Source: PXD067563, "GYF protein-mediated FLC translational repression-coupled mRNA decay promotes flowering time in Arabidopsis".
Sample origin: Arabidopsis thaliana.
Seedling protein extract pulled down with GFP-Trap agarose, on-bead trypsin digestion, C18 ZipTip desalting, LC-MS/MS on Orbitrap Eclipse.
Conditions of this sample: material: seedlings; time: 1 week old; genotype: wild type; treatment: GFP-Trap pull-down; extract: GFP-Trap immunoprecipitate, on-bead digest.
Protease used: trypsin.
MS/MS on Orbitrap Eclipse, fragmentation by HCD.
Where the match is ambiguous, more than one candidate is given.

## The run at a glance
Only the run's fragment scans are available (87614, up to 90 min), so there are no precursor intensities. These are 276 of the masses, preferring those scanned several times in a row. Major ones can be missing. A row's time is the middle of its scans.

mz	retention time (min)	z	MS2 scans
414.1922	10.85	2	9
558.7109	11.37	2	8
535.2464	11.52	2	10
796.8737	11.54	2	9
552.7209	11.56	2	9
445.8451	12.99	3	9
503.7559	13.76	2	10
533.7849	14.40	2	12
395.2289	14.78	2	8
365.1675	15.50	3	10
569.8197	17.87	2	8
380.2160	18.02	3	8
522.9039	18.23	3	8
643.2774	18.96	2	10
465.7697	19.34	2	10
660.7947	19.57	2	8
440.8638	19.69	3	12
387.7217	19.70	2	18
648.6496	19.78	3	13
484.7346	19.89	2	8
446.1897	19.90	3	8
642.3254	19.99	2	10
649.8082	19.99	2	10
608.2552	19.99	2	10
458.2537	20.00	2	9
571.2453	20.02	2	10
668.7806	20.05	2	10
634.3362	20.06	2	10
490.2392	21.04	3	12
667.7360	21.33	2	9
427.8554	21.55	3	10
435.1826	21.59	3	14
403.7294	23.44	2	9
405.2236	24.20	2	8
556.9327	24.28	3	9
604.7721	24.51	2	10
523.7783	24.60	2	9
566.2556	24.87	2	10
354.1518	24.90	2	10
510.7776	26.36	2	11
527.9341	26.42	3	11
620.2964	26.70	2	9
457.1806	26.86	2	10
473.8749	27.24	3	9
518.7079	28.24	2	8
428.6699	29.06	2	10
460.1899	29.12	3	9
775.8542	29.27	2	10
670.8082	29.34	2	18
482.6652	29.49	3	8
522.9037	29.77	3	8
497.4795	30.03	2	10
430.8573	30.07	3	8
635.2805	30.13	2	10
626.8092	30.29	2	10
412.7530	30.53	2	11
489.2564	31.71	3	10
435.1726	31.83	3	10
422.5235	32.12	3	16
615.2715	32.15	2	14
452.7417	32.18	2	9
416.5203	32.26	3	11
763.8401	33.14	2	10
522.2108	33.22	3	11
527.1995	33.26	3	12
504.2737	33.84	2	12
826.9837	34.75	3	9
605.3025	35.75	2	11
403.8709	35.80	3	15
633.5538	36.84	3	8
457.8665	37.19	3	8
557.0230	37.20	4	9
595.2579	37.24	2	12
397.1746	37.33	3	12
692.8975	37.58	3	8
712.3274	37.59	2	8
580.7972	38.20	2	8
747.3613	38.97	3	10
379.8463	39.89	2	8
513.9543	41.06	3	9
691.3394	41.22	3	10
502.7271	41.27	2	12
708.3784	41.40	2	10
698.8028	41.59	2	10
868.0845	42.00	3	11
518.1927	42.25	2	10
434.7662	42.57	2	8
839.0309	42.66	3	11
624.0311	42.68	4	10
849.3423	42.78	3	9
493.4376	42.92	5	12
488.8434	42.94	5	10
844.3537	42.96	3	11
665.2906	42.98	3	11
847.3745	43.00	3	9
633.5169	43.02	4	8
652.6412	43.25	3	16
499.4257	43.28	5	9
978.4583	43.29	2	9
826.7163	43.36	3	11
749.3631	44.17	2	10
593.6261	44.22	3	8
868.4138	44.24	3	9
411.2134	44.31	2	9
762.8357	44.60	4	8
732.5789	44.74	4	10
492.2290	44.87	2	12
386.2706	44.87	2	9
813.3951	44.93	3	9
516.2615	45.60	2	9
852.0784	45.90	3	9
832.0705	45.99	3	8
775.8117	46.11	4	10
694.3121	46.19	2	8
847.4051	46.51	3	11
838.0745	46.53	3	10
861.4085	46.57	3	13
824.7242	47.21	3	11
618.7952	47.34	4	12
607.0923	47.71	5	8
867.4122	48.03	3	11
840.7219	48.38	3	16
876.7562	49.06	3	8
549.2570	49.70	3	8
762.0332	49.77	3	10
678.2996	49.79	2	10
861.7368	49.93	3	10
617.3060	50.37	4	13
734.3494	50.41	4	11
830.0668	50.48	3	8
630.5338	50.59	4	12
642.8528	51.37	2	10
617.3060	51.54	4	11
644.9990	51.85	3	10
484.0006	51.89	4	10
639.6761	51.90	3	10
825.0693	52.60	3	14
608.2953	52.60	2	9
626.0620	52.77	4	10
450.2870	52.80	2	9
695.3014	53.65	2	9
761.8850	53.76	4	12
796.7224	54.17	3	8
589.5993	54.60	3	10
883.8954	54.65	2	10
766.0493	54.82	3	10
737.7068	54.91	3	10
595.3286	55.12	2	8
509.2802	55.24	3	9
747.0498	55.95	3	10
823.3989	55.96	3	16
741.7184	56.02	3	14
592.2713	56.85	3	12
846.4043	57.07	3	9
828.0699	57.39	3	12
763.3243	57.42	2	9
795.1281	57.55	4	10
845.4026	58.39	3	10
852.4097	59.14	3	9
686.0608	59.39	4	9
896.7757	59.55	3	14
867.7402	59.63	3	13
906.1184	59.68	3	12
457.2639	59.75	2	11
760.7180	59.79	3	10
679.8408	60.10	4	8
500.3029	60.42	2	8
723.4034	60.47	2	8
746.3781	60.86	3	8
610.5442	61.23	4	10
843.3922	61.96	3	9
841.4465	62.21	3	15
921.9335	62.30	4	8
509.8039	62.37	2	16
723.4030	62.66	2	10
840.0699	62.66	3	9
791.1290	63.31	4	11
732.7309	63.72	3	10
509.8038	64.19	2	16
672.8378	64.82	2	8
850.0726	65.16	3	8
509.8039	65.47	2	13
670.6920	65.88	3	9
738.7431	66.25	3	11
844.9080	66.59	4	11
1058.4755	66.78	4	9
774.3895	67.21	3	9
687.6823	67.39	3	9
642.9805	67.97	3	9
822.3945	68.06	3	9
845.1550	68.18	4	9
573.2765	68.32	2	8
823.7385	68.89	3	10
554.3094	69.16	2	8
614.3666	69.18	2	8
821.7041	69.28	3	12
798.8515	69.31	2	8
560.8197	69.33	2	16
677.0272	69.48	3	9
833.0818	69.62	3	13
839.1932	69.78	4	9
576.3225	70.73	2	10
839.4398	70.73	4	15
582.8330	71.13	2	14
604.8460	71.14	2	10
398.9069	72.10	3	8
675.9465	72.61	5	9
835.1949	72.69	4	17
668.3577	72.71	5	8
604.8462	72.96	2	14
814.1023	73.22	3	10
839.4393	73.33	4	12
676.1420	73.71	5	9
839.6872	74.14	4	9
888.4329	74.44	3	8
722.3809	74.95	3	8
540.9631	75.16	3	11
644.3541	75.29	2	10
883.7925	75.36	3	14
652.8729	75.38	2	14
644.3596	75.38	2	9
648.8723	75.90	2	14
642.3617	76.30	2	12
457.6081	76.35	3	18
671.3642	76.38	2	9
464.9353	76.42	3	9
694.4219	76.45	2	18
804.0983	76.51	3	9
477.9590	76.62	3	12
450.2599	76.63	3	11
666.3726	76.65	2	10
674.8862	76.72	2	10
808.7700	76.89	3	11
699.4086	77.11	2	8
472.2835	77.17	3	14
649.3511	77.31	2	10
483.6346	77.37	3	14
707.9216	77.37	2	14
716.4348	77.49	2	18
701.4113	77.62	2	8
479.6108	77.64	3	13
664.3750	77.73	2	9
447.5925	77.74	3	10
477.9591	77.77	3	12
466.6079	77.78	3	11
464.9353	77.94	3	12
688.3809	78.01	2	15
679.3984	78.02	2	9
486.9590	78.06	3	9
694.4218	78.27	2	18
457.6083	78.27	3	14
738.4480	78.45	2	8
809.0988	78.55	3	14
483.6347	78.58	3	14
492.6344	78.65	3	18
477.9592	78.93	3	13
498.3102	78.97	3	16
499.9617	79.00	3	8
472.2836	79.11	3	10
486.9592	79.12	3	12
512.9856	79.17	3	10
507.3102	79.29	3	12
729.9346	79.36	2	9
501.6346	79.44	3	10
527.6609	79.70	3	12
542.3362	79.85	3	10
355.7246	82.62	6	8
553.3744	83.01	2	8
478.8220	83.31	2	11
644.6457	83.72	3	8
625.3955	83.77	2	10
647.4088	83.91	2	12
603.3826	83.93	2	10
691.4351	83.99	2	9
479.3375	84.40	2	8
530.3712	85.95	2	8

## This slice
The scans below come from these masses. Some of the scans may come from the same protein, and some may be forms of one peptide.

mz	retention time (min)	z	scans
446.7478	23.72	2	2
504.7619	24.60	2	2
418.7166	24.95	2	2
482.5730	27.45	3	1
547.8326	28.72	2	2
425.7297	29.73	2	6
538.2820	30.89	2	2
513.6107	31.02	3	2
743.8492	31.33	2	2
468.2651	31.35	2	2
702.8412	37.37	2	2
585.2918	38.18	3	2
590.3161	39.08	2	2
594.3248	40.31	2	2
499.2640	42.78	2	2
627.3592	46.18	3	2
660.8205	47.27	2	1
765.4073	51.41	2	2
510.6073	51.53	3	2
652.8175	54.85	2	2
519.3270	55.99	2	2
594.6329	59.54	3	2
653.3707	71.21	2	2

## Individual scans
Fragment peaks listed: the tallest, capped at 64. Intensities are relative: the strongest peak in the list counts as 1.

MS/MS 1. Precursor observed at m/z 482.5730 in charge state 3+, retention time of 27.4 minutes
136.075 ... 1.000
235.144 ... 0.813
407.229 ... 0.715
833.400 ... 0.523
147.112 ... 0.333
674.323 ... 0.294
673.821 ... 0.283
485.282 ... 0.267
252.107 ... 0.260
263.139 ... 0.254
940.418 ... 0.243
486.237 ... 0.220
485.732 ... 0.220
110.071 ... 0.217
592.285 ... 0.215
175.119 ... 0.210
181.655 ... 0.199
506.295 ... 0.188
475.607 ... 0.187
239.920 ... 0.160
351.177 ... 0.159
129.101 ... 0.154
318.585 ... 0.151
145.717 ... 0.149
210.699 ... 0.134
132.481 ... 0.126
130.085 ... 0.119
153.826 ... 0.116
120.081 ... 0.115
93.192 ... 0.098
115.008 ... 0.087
Ion assignments: y1 +K at 147.11; y3 +PY at 407.23; y4 +V at 506.30; y7 +PDD at 833.40; y8 2+ +H at 485.73; y10 2+ +VN at 592.29; y11 2+ +Y at 673.82; b2 +VY at 263.14; b8 at 940.42; y1-H2O at 129.10; y1-NH3 at 130.09; a2 at 235.14; int NH at 252.11; int VNH at 351.18; immonium H at 110.07; immonium Y at 136.08; y8 2+ 13C at 486.24; y11 2+ 13C at 674.32
Peptide call: VYVNHPDDVPYK, 99%

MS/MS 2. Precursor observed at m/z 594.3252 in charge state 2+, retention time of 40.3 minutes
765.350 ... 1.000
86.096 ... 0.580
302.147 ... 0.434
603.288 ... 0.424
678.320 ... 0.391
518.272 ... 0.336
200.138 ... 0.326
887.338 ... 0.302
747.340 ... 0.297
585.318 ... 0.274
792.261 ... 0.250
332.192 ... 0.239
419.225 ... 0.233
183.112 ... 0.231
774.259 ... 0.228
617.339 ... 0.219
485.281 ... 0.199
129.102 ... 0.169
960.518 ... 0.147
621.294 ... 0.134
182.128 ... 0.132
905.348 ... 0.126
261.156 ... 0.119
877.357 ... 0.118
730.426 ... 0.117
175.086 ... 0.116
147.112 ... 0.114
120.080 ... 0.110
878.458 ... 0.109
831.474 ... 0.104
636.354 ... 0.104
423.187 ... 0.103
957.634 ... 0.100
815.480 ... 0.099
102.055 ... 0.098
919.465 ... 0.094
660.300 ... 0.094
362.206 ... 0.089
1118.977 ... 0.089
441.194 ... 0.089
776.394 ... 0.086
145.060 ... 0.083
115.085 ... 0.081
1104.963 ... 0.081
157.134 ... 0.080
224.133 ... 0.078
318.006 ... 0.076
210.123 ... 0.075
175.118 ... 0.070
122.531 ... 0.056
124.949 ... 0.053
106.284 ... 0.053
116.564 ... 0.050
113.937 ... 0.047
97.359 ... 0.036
Ion assignments: y1 +K at 147.11; y2 +N at 261.16; y3 +A at 332.19; y4 +W at 518.27; y5 +V at 617.34; y6 +I at 730.43; y7 +T at 831.47; y8 +E at 960.52; y1-H2O at 129.10; b2-H2O at 210.12; b4-NH3 at 441.19; a2 at 200.14; precursor-H2O 2+ at 585.32; immonium L/I at 86.10; immonium E at 102.06
Peptide call: QVETIVWANK, 99%

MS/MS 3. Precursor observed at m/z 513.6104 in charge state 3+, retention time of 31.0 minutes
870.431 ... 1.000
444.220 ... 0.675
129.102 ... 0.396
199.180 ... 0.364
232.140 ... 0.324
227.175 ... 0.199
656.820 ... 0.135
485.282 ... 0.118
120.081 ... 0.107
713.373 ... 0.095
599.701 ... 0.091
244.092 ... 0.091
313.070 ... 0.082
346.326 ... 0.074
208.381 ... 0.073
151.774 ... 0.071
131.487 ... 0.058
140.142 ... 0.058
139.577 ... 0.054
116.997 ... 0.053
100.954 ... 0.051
Ion assignments: y2 +GR at 232.14; y4 +PD at 444.22; y8 at 870.43; y13 2+ at 713.37; b2 +IL at 227.18; a2 at 199.18; int EN at 244.09
Peptide call: ILENAKPLTDPDGR, 90%

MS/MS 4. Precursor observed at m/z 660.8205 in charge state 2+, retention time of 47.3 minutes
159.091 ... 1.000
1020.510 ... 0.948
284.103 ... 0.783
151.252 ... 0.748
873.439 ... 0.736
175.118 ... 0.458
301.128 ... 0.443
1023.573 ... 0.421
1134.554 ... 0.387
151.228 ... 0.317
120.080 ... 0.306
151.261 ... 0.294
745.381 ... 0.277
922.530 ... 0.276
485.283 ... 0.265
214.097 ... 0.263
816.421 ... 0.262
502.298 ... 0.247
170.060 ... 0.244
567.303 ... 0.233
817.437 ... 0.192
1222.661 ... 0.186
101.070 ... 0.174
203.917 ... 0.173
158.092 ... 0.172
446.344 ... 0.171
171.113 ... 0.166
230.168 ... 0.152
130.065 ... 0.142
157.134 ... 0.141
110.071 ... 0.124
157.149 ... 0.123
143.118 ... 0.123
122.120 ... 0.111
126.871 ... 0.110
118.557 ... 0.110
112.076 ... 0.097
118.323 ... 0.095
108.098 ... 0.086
Ion assignments: y1 +R at 175.12; y4 +VVE at 502.30; y6 +NE at 745.38; y7 +A at 816.42; y8 +G at 873.44; y9 +F at 1020.51; y10 +N at 1134.55; b2 +WN at 301.13; y1-NH3 at 158.09; b2-NH3 at 284.10; immonium F at 120.08; immonium W at 159.09
Peptide call: WNFGANEVVER, 99%

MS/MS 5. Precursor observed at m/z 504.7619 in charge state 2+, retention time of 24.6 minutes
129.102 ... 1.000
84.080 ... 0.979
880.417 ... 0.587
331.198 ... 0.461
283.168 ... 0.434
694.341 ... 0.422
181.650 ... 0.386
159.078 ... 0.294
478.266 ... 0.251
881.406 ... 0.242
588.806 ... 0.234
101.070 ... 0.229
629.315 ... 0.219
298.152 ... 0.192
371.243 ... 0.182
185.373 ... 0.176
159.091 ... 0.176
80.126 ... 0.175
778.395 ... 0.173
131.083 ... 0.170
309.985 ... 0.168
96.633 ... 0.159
Ion assignments: y3 +PSK at 331.20; y4 +F at 478.27; y6 +SE at 694.34; y7 +W at 880.42; y1-H2O at 129.10; b2-NH3 at 298.15; immonium K-NH3 at 84.08; immonium W at 159.09
Peptide call: KWSEFPSK, 99%

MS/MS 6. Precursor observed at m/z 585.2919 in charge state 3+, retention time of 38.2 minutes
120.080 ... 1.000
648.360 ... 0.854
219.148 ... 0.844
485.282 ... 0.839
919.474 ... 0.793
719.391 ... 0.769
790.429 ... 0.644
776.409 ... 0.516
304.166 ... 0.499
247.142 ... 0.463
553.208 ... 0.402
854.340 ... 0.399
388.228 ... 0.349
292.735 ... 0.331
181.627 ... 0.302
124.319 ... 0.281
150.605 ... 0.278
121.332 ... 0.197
Ion assignments: y6 at 648.36; y7 +A at 719.39; y8 +A at 790.43; y9 +E at 919.47; b2 +VF at 247.14; b3 +G at 304.17; a2 at 219.15; immonium F at 120.08
Peptide call: VFGASQGSTEAATLEASK, 90%

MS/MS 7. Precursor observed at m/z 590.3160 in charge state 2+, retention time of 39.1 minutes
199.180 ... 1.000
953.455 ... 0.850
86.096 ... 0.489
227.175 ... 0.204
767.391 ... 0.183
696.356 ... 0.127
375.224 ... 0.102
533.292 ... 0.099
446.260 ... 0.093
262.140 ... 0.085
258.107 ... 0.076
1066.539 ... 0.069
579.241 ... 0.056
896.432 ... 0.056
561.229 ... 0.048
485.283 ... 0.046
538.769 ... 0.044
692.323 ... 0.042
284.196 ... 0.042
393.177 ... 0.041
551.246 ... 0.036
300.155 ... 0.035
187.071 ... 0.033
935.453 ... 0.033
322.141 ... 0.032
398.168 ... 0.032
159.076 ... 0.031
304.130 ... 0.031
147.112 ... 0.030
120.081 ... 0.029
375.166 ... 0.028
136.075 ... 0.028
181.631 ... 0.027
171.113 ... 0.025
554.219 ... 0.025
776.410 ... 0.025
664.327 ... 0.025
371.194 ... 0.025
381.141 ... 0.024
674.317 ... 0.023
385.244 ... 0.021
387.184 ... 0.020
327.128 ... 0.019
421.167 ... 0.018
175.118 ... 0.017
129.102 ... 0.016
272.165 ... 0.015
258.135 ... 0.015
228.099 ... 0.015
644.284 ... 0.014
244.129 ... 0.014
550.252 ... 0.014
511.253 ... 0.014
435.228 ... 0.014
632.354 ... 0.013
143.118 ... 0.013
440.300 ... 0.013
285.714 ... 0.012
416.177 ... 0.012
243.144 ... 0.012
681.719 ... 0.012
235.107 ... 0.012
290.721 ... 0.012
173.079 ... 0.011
Ion assignments: y1 +K at 147.11; y2 +D at 262.14; y3 +I at 375.22; y4 +A at 446.26; y5 +S at 533.29; y6 +Y at 696.36; y7 +A at 767.39; y8 +E at 896.43; y9 +G at 953.46; y10 +I at 1066.54; b2 +LI at 227.18; b3 +G at 284.20; y1-H2O at 129.10; y2-H2O at 244.13; y9-H2O at 935.45; a2 at 199.18; int IG-CO at 143.12; int SA at 159.08; int IG at 171.11; int GE at 187.07; int AY at 235.11; int GEA at 258.11; int IGE at 300.16; int AYS-H2O at 304.13; int AYS at 322.14; int IGEA at 371.19; int SAID at 387.18; int AYSA at 393.18; immonium L/I at 86.10; immonium Y at 136.08
Peptide call: LIGEAYSAIDK, 99%

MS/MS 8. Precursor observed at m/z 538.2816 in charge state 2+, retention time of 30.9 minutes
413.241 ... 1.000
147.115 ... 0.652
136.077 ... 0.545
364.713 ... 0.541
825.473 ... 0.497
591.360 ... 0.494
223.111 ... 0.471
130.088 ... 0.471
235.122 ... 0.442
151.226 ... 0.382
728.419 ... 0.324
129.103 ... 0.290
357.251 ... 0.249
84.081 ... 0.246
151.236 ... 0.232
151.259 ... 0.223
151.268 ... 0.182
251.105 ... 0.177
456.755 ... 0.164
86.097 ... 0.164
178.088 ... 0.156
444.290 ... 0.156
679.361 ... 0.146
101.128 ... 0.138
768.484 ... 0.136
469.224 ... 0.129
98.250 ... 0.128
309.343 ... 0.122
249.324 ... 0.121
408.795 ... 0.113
Ion assignments: y1 +K at 147.12; y3 +PL at 357.25; y4 +S at 444.29; y5 +F at 591.36; y6 +H at 728.42; y6 2+ at 364.71; y7 +P at 825.47; y7 2+ at 413.24; y8 2+ +S at 456.76; b2 +YS at 251.11; y1-H2O at 129.10; y1-NH3 at 130.09; a2 at 223.11; int PH at 235.12; int SPHF at 469.22; int PHFSPL at 679.36; immonium K-NH3 at 84.08; immonium L/I at 86.10; immonium Y at 136.08
Peptide call: YSPHFSPLK, 99%

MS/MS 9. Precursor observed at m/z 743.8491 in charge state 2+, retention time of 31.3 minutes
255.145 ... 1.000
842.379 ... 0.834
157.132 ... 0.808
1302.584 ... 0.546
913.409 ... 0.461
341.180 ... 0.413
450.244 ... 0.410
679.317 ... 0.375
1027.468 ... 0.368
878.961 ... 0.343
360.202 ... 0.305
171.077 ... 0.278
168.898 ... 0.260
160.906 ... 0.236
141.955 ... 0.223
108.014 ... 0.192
Ion assignments: y3 +QFR at 450.24; y5 +ND at 679.32; y6 +Y at 842.38; y7 +A at 913.41; y8 +N at 1027.47; y11 +STS at 1302.58; a2 at 157.13
Peptide call: AISTSNAYNDQFR, 99%

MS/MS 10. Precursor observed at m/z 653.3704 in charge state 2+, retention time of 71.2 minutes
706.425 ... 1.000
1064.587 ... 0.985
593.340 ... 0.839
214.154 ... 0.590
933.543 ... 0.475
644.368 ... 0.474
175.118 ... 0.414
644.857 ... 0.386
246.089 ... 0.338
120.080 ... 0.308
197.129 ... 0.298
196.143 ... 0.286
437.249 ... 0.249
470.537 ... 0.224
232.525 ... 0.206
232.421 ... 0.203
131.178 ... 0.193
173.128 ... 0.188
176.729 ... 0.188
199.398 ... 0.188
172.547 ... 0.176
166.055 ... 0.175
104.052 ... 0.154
Ion assignments: y1 +R at 175.12; y3 +VY at 437.25; y5 +GV at 593.34; y6 +L at 706.43; y8 +NI at 933.54; y9 +M at 1064.59; a2 at 214.15; precursor-H2O 2+ at 644.37; precursor-NH3 2+ at 644.86; int MN at 246.09; immonium M at 104.05
Peptide call: QLMNILGVVYR, 99%

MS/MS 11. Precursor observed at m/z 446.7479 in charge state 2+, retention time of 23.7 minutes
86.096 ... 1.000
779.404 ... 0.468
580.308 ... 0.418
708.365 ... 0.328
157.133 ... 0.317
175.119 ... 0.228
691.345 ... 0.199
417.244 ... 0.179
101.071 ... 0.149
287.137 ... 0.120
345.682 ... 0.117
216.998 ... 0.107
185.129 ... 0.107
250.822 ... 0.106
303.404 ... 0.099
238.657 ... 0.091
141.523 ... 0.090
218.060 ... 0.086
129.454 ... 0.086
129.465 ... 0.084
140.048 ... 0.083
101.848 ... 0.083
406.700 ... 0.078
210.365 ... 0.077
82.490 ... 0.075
Ion assignments: y1 +R at 175.12; y3 +IE at 417.24; y4 +Y at 580.31; y5 +Q at 708.37; y6 +A at 779.40; b2 +LA at 185.13; y2-NH3 at 287.14; y5-NH3 at 691.35; y5-H2O 2+ at 345.68; a2 at 157.13; immonium L/I at 86.10; immonium Q at 101.07
Peptide call: LAQYIER, 99%

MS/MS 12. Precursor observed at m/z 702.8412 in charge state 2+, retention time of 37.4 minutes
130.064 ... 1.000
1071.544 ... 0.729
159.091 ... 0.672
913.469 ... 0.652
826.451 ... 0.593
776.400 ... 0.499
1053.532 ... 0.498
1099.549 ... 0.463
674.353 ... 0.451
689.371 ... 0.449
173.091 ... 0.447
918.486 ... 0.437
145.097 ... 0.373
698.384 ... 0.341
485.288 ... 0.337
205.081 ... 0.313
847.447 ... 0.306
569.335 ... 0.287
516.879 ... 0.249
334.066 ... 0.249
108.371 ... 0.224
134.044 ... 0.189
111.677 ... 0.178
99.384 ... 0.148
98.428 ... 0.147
Ion assignments: y1 +D at 134.04; y2 +A at 205.08; b5 at 569.34; b6 +E at 698.38; b8 +QS at 913.47; b9 +W at 1099.55; immonium W at 159.09
Peptide call: VRDVVEQSWTAD, 99%

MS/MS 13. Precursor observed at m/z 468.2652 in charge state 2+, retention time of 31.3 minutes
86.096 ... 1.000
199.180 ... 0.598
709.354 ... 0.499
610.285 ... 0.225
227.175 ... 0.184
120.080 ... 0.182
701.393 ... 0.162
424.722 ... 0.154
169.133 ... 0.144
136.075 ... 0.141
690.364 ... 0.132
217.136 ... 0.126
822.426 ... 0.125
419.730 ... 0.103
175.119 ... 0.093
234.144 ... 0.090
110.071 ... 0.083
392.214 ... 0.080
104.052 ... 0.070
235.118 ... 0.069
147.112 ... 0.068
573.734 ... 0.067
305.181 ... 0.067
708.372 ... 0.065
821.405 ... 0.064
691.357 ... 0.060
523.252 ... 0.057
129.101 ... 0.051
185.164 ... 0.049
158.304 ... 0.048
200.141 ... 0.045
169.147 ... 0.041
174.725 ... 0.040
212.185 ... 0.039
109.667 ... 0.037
Ion assignments: y1 +K at 147.11; y2 +S at 234.14; y3 +A at 305.18; y4 +S at 392.21; y5 +M at 523.25; y6 +S at 610.29; y7 +V at 709.35; b2 +LI at 227.18; y1-H2O at 129.10; a2 at 199.18; immonium L/I at 86.10; immonium M at 104.05
Peptide call: LIVSMSASK, 99%

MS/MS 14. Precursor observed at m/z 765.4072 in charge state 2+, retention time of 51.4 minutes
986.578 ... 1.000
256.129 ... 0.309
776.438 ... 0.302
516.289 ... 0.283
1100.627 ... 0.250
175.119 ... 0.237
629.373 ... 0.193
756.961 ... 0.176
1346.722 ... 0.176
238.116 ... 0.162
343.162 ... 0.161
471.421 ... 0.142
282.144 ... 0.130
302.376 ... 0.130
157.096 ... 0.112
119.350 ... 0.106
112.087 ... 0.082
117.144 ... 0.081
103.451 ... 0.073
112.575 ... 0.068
Ion assignments: y1 +R at 175.12; y6 at 516.29; y7 +L at 629.37; y8 +F at 776.44; y10 +PL at 986.58; y11 +N at 1100.63; b3 +SPA at 256.13; b4 +S at 343.16; b3-H2O at 238.12; a2 at 157.10; immonium R-NH3 at 112.09
Peptide call: SPASSNPLFLGGAGVR, 99%

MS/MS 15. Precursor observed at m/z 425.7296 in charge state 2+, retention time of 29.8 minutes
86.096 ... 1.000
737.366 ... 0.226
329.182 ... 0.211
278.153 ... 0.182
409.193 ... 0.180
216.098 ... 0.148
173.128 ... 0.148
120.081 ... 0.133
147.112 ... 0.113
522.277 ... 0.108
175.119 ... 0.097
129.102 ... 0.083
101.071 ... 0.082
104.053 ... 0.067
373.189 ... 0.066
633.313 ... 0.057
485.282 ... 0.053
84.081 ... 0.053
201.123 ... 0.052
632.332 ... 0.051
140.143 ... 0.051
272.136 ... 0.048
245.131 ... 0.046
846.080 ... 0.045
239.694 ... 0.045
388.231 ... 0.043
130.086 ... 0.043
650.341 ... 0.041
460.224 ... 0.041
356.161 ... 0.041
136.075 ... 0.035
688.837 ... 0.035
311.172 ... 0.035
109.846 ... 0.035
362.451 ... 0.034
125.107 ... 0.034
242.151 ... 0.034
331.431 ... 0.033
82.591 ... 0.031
Ion assignments: y1 +K at 147.11; y2 +M at 278.15; y3 +M at 409.19; y4 +L at 522.28; y5 +Q at 650.34; y6 +S at 737.37; b2 +LS at 201.12; b3 +Q at 329.18; y1-H2O at 129.10; y1-NH3 at 130.09; y5-NH3 at 633.31; b3-H2O at 311.17; a2 at 173.13; int SQ at 216.10; int QL at 242.15; int LM at 245.13; int QLM at 373.19; int SQLM at 460.22; immonium K-NH3 at 84.08; immonium L/I at 86.10; immonium Q at 101.07; immonium M at 104.05
Peptide call: LSQLMMK, 99%

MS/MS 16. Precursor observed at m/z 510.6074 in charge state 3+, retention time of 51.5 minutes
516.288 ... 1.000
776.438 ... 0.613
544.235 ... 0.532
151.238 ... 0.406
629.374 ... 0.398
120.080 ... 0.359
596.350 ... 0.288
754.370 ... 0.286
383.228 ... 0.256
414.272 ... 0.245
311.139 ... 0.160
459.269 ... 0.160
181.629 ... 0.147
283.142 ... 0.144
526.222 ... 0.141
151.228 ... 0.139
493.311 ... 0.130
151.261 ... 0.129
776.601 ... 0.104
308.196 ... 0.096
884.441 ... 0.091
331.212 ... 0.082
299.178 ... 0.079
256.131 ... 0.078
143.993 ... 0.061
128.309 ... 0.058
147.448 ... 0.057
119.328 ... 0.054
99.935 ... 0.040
The same neutral mass as scan 14, at another charge and at about the same time. Recurring here: scan 14's b3, y6, y7 and y8.
Ion assignments: y3 +GVR at 331.21; y5 +GA at 459.27; y6 +G at 516.29; y7 +L at 629.37; y8 +F at 776.44; b3 +SPA at 256.13; b6 +SSN at 544.24; b8 +PL at 754.37; b6-H2O at 526.22; immonium F at 120.08
Peptide call: SPASSNPLFLGGAGVR, 90%

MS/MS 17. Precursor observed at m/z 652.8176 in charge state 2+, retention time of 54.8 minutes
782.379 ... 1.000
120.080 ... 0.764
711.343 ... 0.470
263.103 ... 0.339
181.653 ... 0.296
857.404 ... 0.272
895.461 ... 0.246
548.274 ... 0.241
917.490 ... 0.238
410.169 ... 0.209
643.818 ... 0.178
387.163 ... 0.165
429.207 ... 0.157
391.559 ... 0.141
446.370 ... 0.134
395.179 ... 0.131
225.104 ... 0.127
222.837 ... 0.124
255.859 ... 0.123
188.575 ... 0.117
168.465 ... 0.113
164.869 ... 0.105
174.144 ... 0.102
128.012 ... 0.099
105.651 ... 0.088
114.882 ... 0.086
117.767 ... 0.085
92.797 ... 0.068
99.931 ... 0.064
Ion assignments: y5 at 548.27; y6 +Y at 711.34; y7 +A at 782.38; y8 +L at 895.46; b2 +FD at 263.10; b3 +F at 410.17; precursor-H2O 2+ at 643.82; immonium F at 120.08
Peptide call: FDFLAYQASSR, 99%

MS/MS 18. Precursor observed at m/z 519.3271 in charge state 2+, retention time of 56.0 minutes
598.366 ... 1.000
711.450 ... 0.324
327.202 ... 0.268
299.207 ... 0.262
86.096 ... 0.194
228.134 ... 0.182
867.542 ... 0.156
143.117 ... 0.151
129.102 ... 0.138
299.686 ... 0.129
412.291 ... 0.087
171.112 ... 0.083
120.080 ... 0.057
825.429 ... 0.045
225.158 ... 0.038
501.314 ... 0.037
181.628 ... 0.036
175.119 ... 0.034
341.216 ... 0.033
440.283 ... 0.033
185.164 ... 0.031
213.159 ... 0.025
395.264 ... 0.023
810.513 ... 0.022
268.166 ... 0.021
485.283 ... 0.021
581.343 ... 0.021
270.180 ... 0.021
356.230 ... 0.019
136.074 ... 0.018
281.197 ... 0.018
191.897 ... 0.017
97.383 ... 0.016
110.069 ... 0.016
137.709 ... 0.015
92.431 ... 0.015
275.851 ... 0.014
Ion assignments: y1 +R at 175.12; y5 at 501.31; y6 +P at 598.37; y6 2+ at 299.69; y7 +I at 711.45; y7 2+ at 356.23; y8 +V at 810.51; y9 +G at 867.54; b2 +GL at 171.11; b3 +G at 228.13; b4 +V at 327.20; b5 +I at 440.28; y6-NH3 at 581.34; a2 at 143.12; a4 at 299.21; a5 at 412.29; int VI-CO at 185.16; int VI at 213.16; int IPG at 268.17; int LGV at 270.18; immonium L/I at 86.10
Peptide call: GLGVIPGIVGR, 99%

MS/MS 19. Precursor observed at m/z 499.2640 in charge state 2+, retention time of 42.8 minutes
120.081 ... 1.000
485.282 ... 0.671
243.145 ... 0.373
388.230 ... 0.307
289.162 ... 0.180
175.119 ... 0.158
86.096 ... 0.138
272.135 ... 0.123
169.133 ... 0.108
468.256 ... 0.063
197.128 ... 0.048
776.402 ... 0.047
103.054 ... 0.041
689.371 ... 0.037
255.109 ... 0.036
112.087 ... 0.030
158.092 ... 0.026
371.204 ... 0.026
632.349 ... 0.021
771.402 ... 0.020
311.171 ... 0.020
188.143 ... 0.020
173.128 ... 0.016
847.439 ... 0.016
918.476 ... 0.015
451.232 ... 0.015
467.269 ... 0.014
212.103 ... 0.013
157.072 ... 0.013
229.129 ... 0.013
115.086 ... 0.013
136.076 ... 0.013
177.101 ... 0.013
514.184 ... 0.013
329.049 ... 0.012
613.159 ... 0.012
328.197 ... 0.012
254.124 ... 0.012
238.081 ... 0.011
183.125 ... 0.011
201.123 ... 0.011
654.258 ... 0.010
Ion assignments: no assignments
Peptide call: no confident match

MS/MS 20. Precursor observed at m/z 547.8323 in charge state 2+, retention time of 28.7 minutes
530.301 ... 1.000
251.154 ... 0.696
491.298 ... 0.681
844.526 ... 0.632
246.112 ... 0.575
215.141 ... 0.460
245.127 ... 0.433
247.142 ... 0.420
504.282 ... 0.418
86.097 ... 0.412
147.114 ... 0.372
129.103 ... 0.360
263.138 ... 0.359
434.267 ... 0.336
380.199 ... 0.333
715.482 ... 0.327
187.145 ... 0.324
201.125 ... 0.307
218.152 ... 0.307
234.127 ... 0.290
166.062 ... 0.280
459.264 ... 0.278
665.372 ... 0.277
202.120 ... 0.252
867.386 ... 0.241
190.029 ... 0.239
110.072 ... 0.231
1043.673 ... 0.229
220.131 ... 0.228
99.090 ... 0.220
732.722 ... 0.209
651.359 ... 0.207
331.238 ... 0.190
Ion assignments: y1 +K at 147.11; y2 +A at 218.15; y3 +I at 331.24; y7 at 715.48; y8 +E at 844.53; y9 2+ +H at 491.30; b2 +LH at 251.15; b3 +E at 380.20; b6 +TAL at 665.37; y1-H2O at 129.10; y2-NH3 at 201.13; immonium L/I at 86.10; immonium H at 110.07
Peptide call: LHETALVIAK, 99%

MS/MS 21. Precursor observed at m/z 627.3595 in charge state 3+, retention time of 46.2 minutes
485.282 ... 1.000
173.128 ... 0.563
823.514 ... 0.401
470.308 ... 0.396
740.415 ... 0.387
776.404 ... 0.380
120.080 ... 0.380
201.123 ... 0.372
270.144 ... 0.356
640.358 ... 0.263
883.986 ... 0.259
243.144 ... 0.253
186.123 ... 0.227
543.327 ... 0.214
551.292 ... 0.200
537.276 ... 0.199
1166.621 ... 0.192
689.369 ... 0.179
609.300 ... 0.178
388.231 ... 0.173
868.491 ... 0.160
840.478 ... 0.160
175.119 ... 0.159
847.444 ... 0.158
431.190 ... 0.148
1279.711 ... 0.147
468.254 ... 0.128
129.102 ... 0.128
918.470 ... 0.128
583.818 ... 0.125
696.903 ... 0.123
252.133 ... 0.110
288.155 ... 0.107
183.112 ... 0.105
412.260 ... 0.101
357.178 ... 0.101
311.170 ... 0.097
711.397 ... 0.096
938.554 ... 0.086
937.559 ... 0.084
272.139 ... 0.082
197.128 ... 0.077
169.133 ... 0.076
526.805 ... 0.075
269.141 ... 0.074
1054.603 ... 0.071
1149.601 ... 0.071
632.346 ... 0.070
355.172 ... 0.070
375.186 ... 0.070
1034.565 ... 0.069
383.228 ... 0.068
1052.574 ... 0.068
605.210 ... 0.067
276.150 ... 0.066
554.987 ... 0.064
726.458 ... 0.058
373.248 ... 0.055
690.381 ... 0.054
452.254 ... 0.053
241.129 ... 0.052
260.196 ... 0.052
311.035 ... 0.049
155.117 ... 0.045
Ion assignments: y1 +R at 175.12; y4 +PVV at 470.31; y6 +QK at 726.46; y7 +P at 823.51; y7 2+ at 412.26; y8 +N at 937.56; y10 +DN at 1166.62; y10 2+ at 583.82; y11 +L at 1279.71; y11 2+ at 640.36; y12 2+ +I at 696.90; y13 2+ +S at 740.42; y15 2+ +SL at 840.48; y16 2+ +S at 883.99; b2 +IS at 201.12; b3 +S at 288.16; y9-NH3 at 1034.57; y10-NH3 at 1149.60; b2-H2O at 183.11; b3-H2O at 270.14; b4-H2O at 383.23; a2 at 173.13; int PV-CO at 169.13; int PV at 197.13; int SSLS at 375.19; int NPQK at 468.25
Peptide call: ISSLSILDNNPQKPVVR, 99%

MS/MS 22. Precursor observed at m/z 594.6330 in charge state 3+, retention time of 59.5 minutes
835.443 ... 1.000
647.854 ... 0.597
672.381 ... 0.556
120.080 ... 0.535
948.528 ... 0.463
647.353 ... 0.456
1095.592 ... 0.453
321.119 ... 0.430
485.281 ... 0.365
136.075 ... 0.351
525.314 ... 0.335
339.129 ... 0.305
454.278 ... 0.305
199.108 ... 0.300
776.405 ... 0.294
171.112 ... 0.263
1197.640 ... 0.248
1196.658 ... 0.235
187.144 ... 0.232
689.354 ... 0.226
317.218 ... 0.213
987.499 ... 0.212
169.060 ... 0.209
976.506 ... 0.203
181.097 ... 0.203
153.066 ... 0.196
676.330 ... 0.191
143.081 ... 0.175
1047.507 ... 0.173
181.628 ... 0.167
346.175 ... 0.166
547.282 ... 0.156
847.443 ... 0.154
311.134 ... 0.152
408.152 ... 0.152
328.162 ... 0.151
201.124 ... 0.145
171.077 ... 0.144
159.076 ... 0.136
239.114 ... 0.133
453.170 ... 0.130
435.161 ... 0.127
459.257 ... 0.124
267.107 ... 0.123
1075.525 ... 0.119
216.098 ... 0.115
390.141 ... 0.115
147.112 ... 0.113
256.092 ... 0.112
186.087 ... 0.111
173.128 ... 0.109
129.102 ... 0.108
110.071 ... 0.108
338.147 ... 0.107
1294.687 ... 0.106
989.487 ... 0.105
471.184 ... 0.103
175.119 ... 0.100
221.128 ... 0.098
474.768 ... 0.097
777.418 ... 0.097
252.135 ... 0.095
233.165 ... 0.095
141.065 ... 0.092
Ion assignments: y1 +K at 147.11; y3 +GL at 317.22; y4 +H at 454.28; y5 +A at 525.31; y6 +F at 672.38; y7 +Y at 835.44; y8 +L at 948.53; y8 2+ at 474.77; y9 +F at 1095.59; y11 2+ +PT at 647.35; y1-H2O at 129.10; b2-H2O at 169.06; b3-H2O at 256.09; b5-H2O at 471.18; a2 at 159.08; int GL at 171.11; int PT-H2O at 181.10; int PT at 199.11; int TN at 216.10; int PTF at 346.18; int PTFL at 459.26; immonium H at 110.07; immonium F at 120.08; immonium Y at 136.08; y11 2+ 13C at 647.85
Peptide call: EGSTNPTFLYFAHGLK, 99%

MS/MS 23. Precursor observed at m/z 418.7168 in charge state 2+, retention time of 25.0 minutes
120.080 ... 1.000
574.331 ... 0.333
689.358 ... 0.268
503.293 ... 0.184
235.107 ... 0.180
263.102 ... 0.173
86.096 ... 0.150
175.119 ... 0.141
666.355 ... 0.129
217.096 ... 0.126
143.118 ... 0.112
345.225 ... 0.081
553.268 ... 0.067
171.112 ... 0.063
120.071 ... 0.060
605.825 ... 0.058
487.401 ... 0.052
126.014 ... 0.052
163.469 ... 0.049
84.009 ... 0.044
Ion assignments: y1 +R at 175.12; y3 +GI at 345.23; y5 +SA at 503.29; y6 +A at 574.33; y7 +D at 689.36; b2 +FD at 263.10; a2 at 235.11; int GI-CO at 143.12; int GI at 171.11; immonium L/I at 86.10; immonium F at 120.08
Peptide call: FDASAGIR, 99%

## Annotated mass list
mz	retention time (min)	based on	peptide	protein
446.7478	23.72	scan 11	LAQYIER	PHS2
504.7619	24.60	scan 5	KWSEFPSK	PHS2
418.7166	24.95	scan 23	FDASAGIR	HISN4
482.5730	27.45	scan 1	VYVNHPDDVPYK	HISN4
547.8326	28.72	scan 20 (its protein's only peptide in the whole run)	LHETALVIAK	PfkB-like carbohydrate kinase family protein (F4JM15) (rests on one peptide)
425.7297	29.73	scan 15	LSQLMMK	CHI1
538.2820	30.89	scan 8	YSPHFSPLK	PHS2
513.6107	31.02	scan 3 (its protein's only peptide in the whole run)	ILENAKPLTDPDGR	BAM2 (rests on one peptide)
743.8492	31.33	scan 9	AISTSNAYNDQFR	Transaldolase (A0A654G0W2)
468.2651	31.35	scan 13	LIVSMSASK	UCR1-1 (or a close relative)
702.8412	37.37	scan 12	VRDVVEQSWTAD	UBC1
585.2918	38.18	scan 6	VFGASQGSTEAATLEASK	PP2AB2
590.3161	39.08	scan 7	LIGEAYSAIDK	RPS20
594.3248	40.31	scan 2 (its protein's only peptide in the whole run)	QVETIVWANK	AIG2A (rests on one peptide)
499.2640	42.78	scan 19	unassigned	-
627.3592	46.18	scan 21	ISSLSILDNNPQKPVVR	PHS2
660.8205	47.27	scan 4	WNFGANEVVER	TAT
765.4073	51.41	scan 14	SPASSNPLFLGGAGVR	CHI1
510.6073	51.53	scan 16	SPASSNPLFLGGAGVR	CHI1
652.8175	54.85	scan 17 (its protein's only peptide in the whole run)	FDFLAYQASSR	DAAR2 (rests on one peptide)
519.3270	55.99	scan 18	GLGVIPGIVGR	HISN4
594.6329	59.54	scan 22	EGSTNPTFLYFAHGLK	TCTP1
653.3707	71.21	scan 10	QLMNILGVVYR	PHS2

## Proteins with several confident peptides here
- Scans 1, 18 and 23: 3 peptides of Imidazole glycerol phosphate synthase hisHF, chloroplastic (HISN4, Q9SZ30). These scans cover residues 159-177 and 451-462 of its 592 residues.
- Scans 5, 8, 10, 11 and 21: 5 peptides of Alpha-glucan phosphorylase 2, cytosolic (PHS2, Q9SD76). These scans cover residues 40-48, 327-334, 427-443, 549-555 and 580-590 of its 841 residues.
- Scans 14, 15 and 16: 2 peptides of Chalcone--flavanone isomerase 1 (CHI1, P41088). These scans cover residues 32-47 and 220-226 of its 246 residues.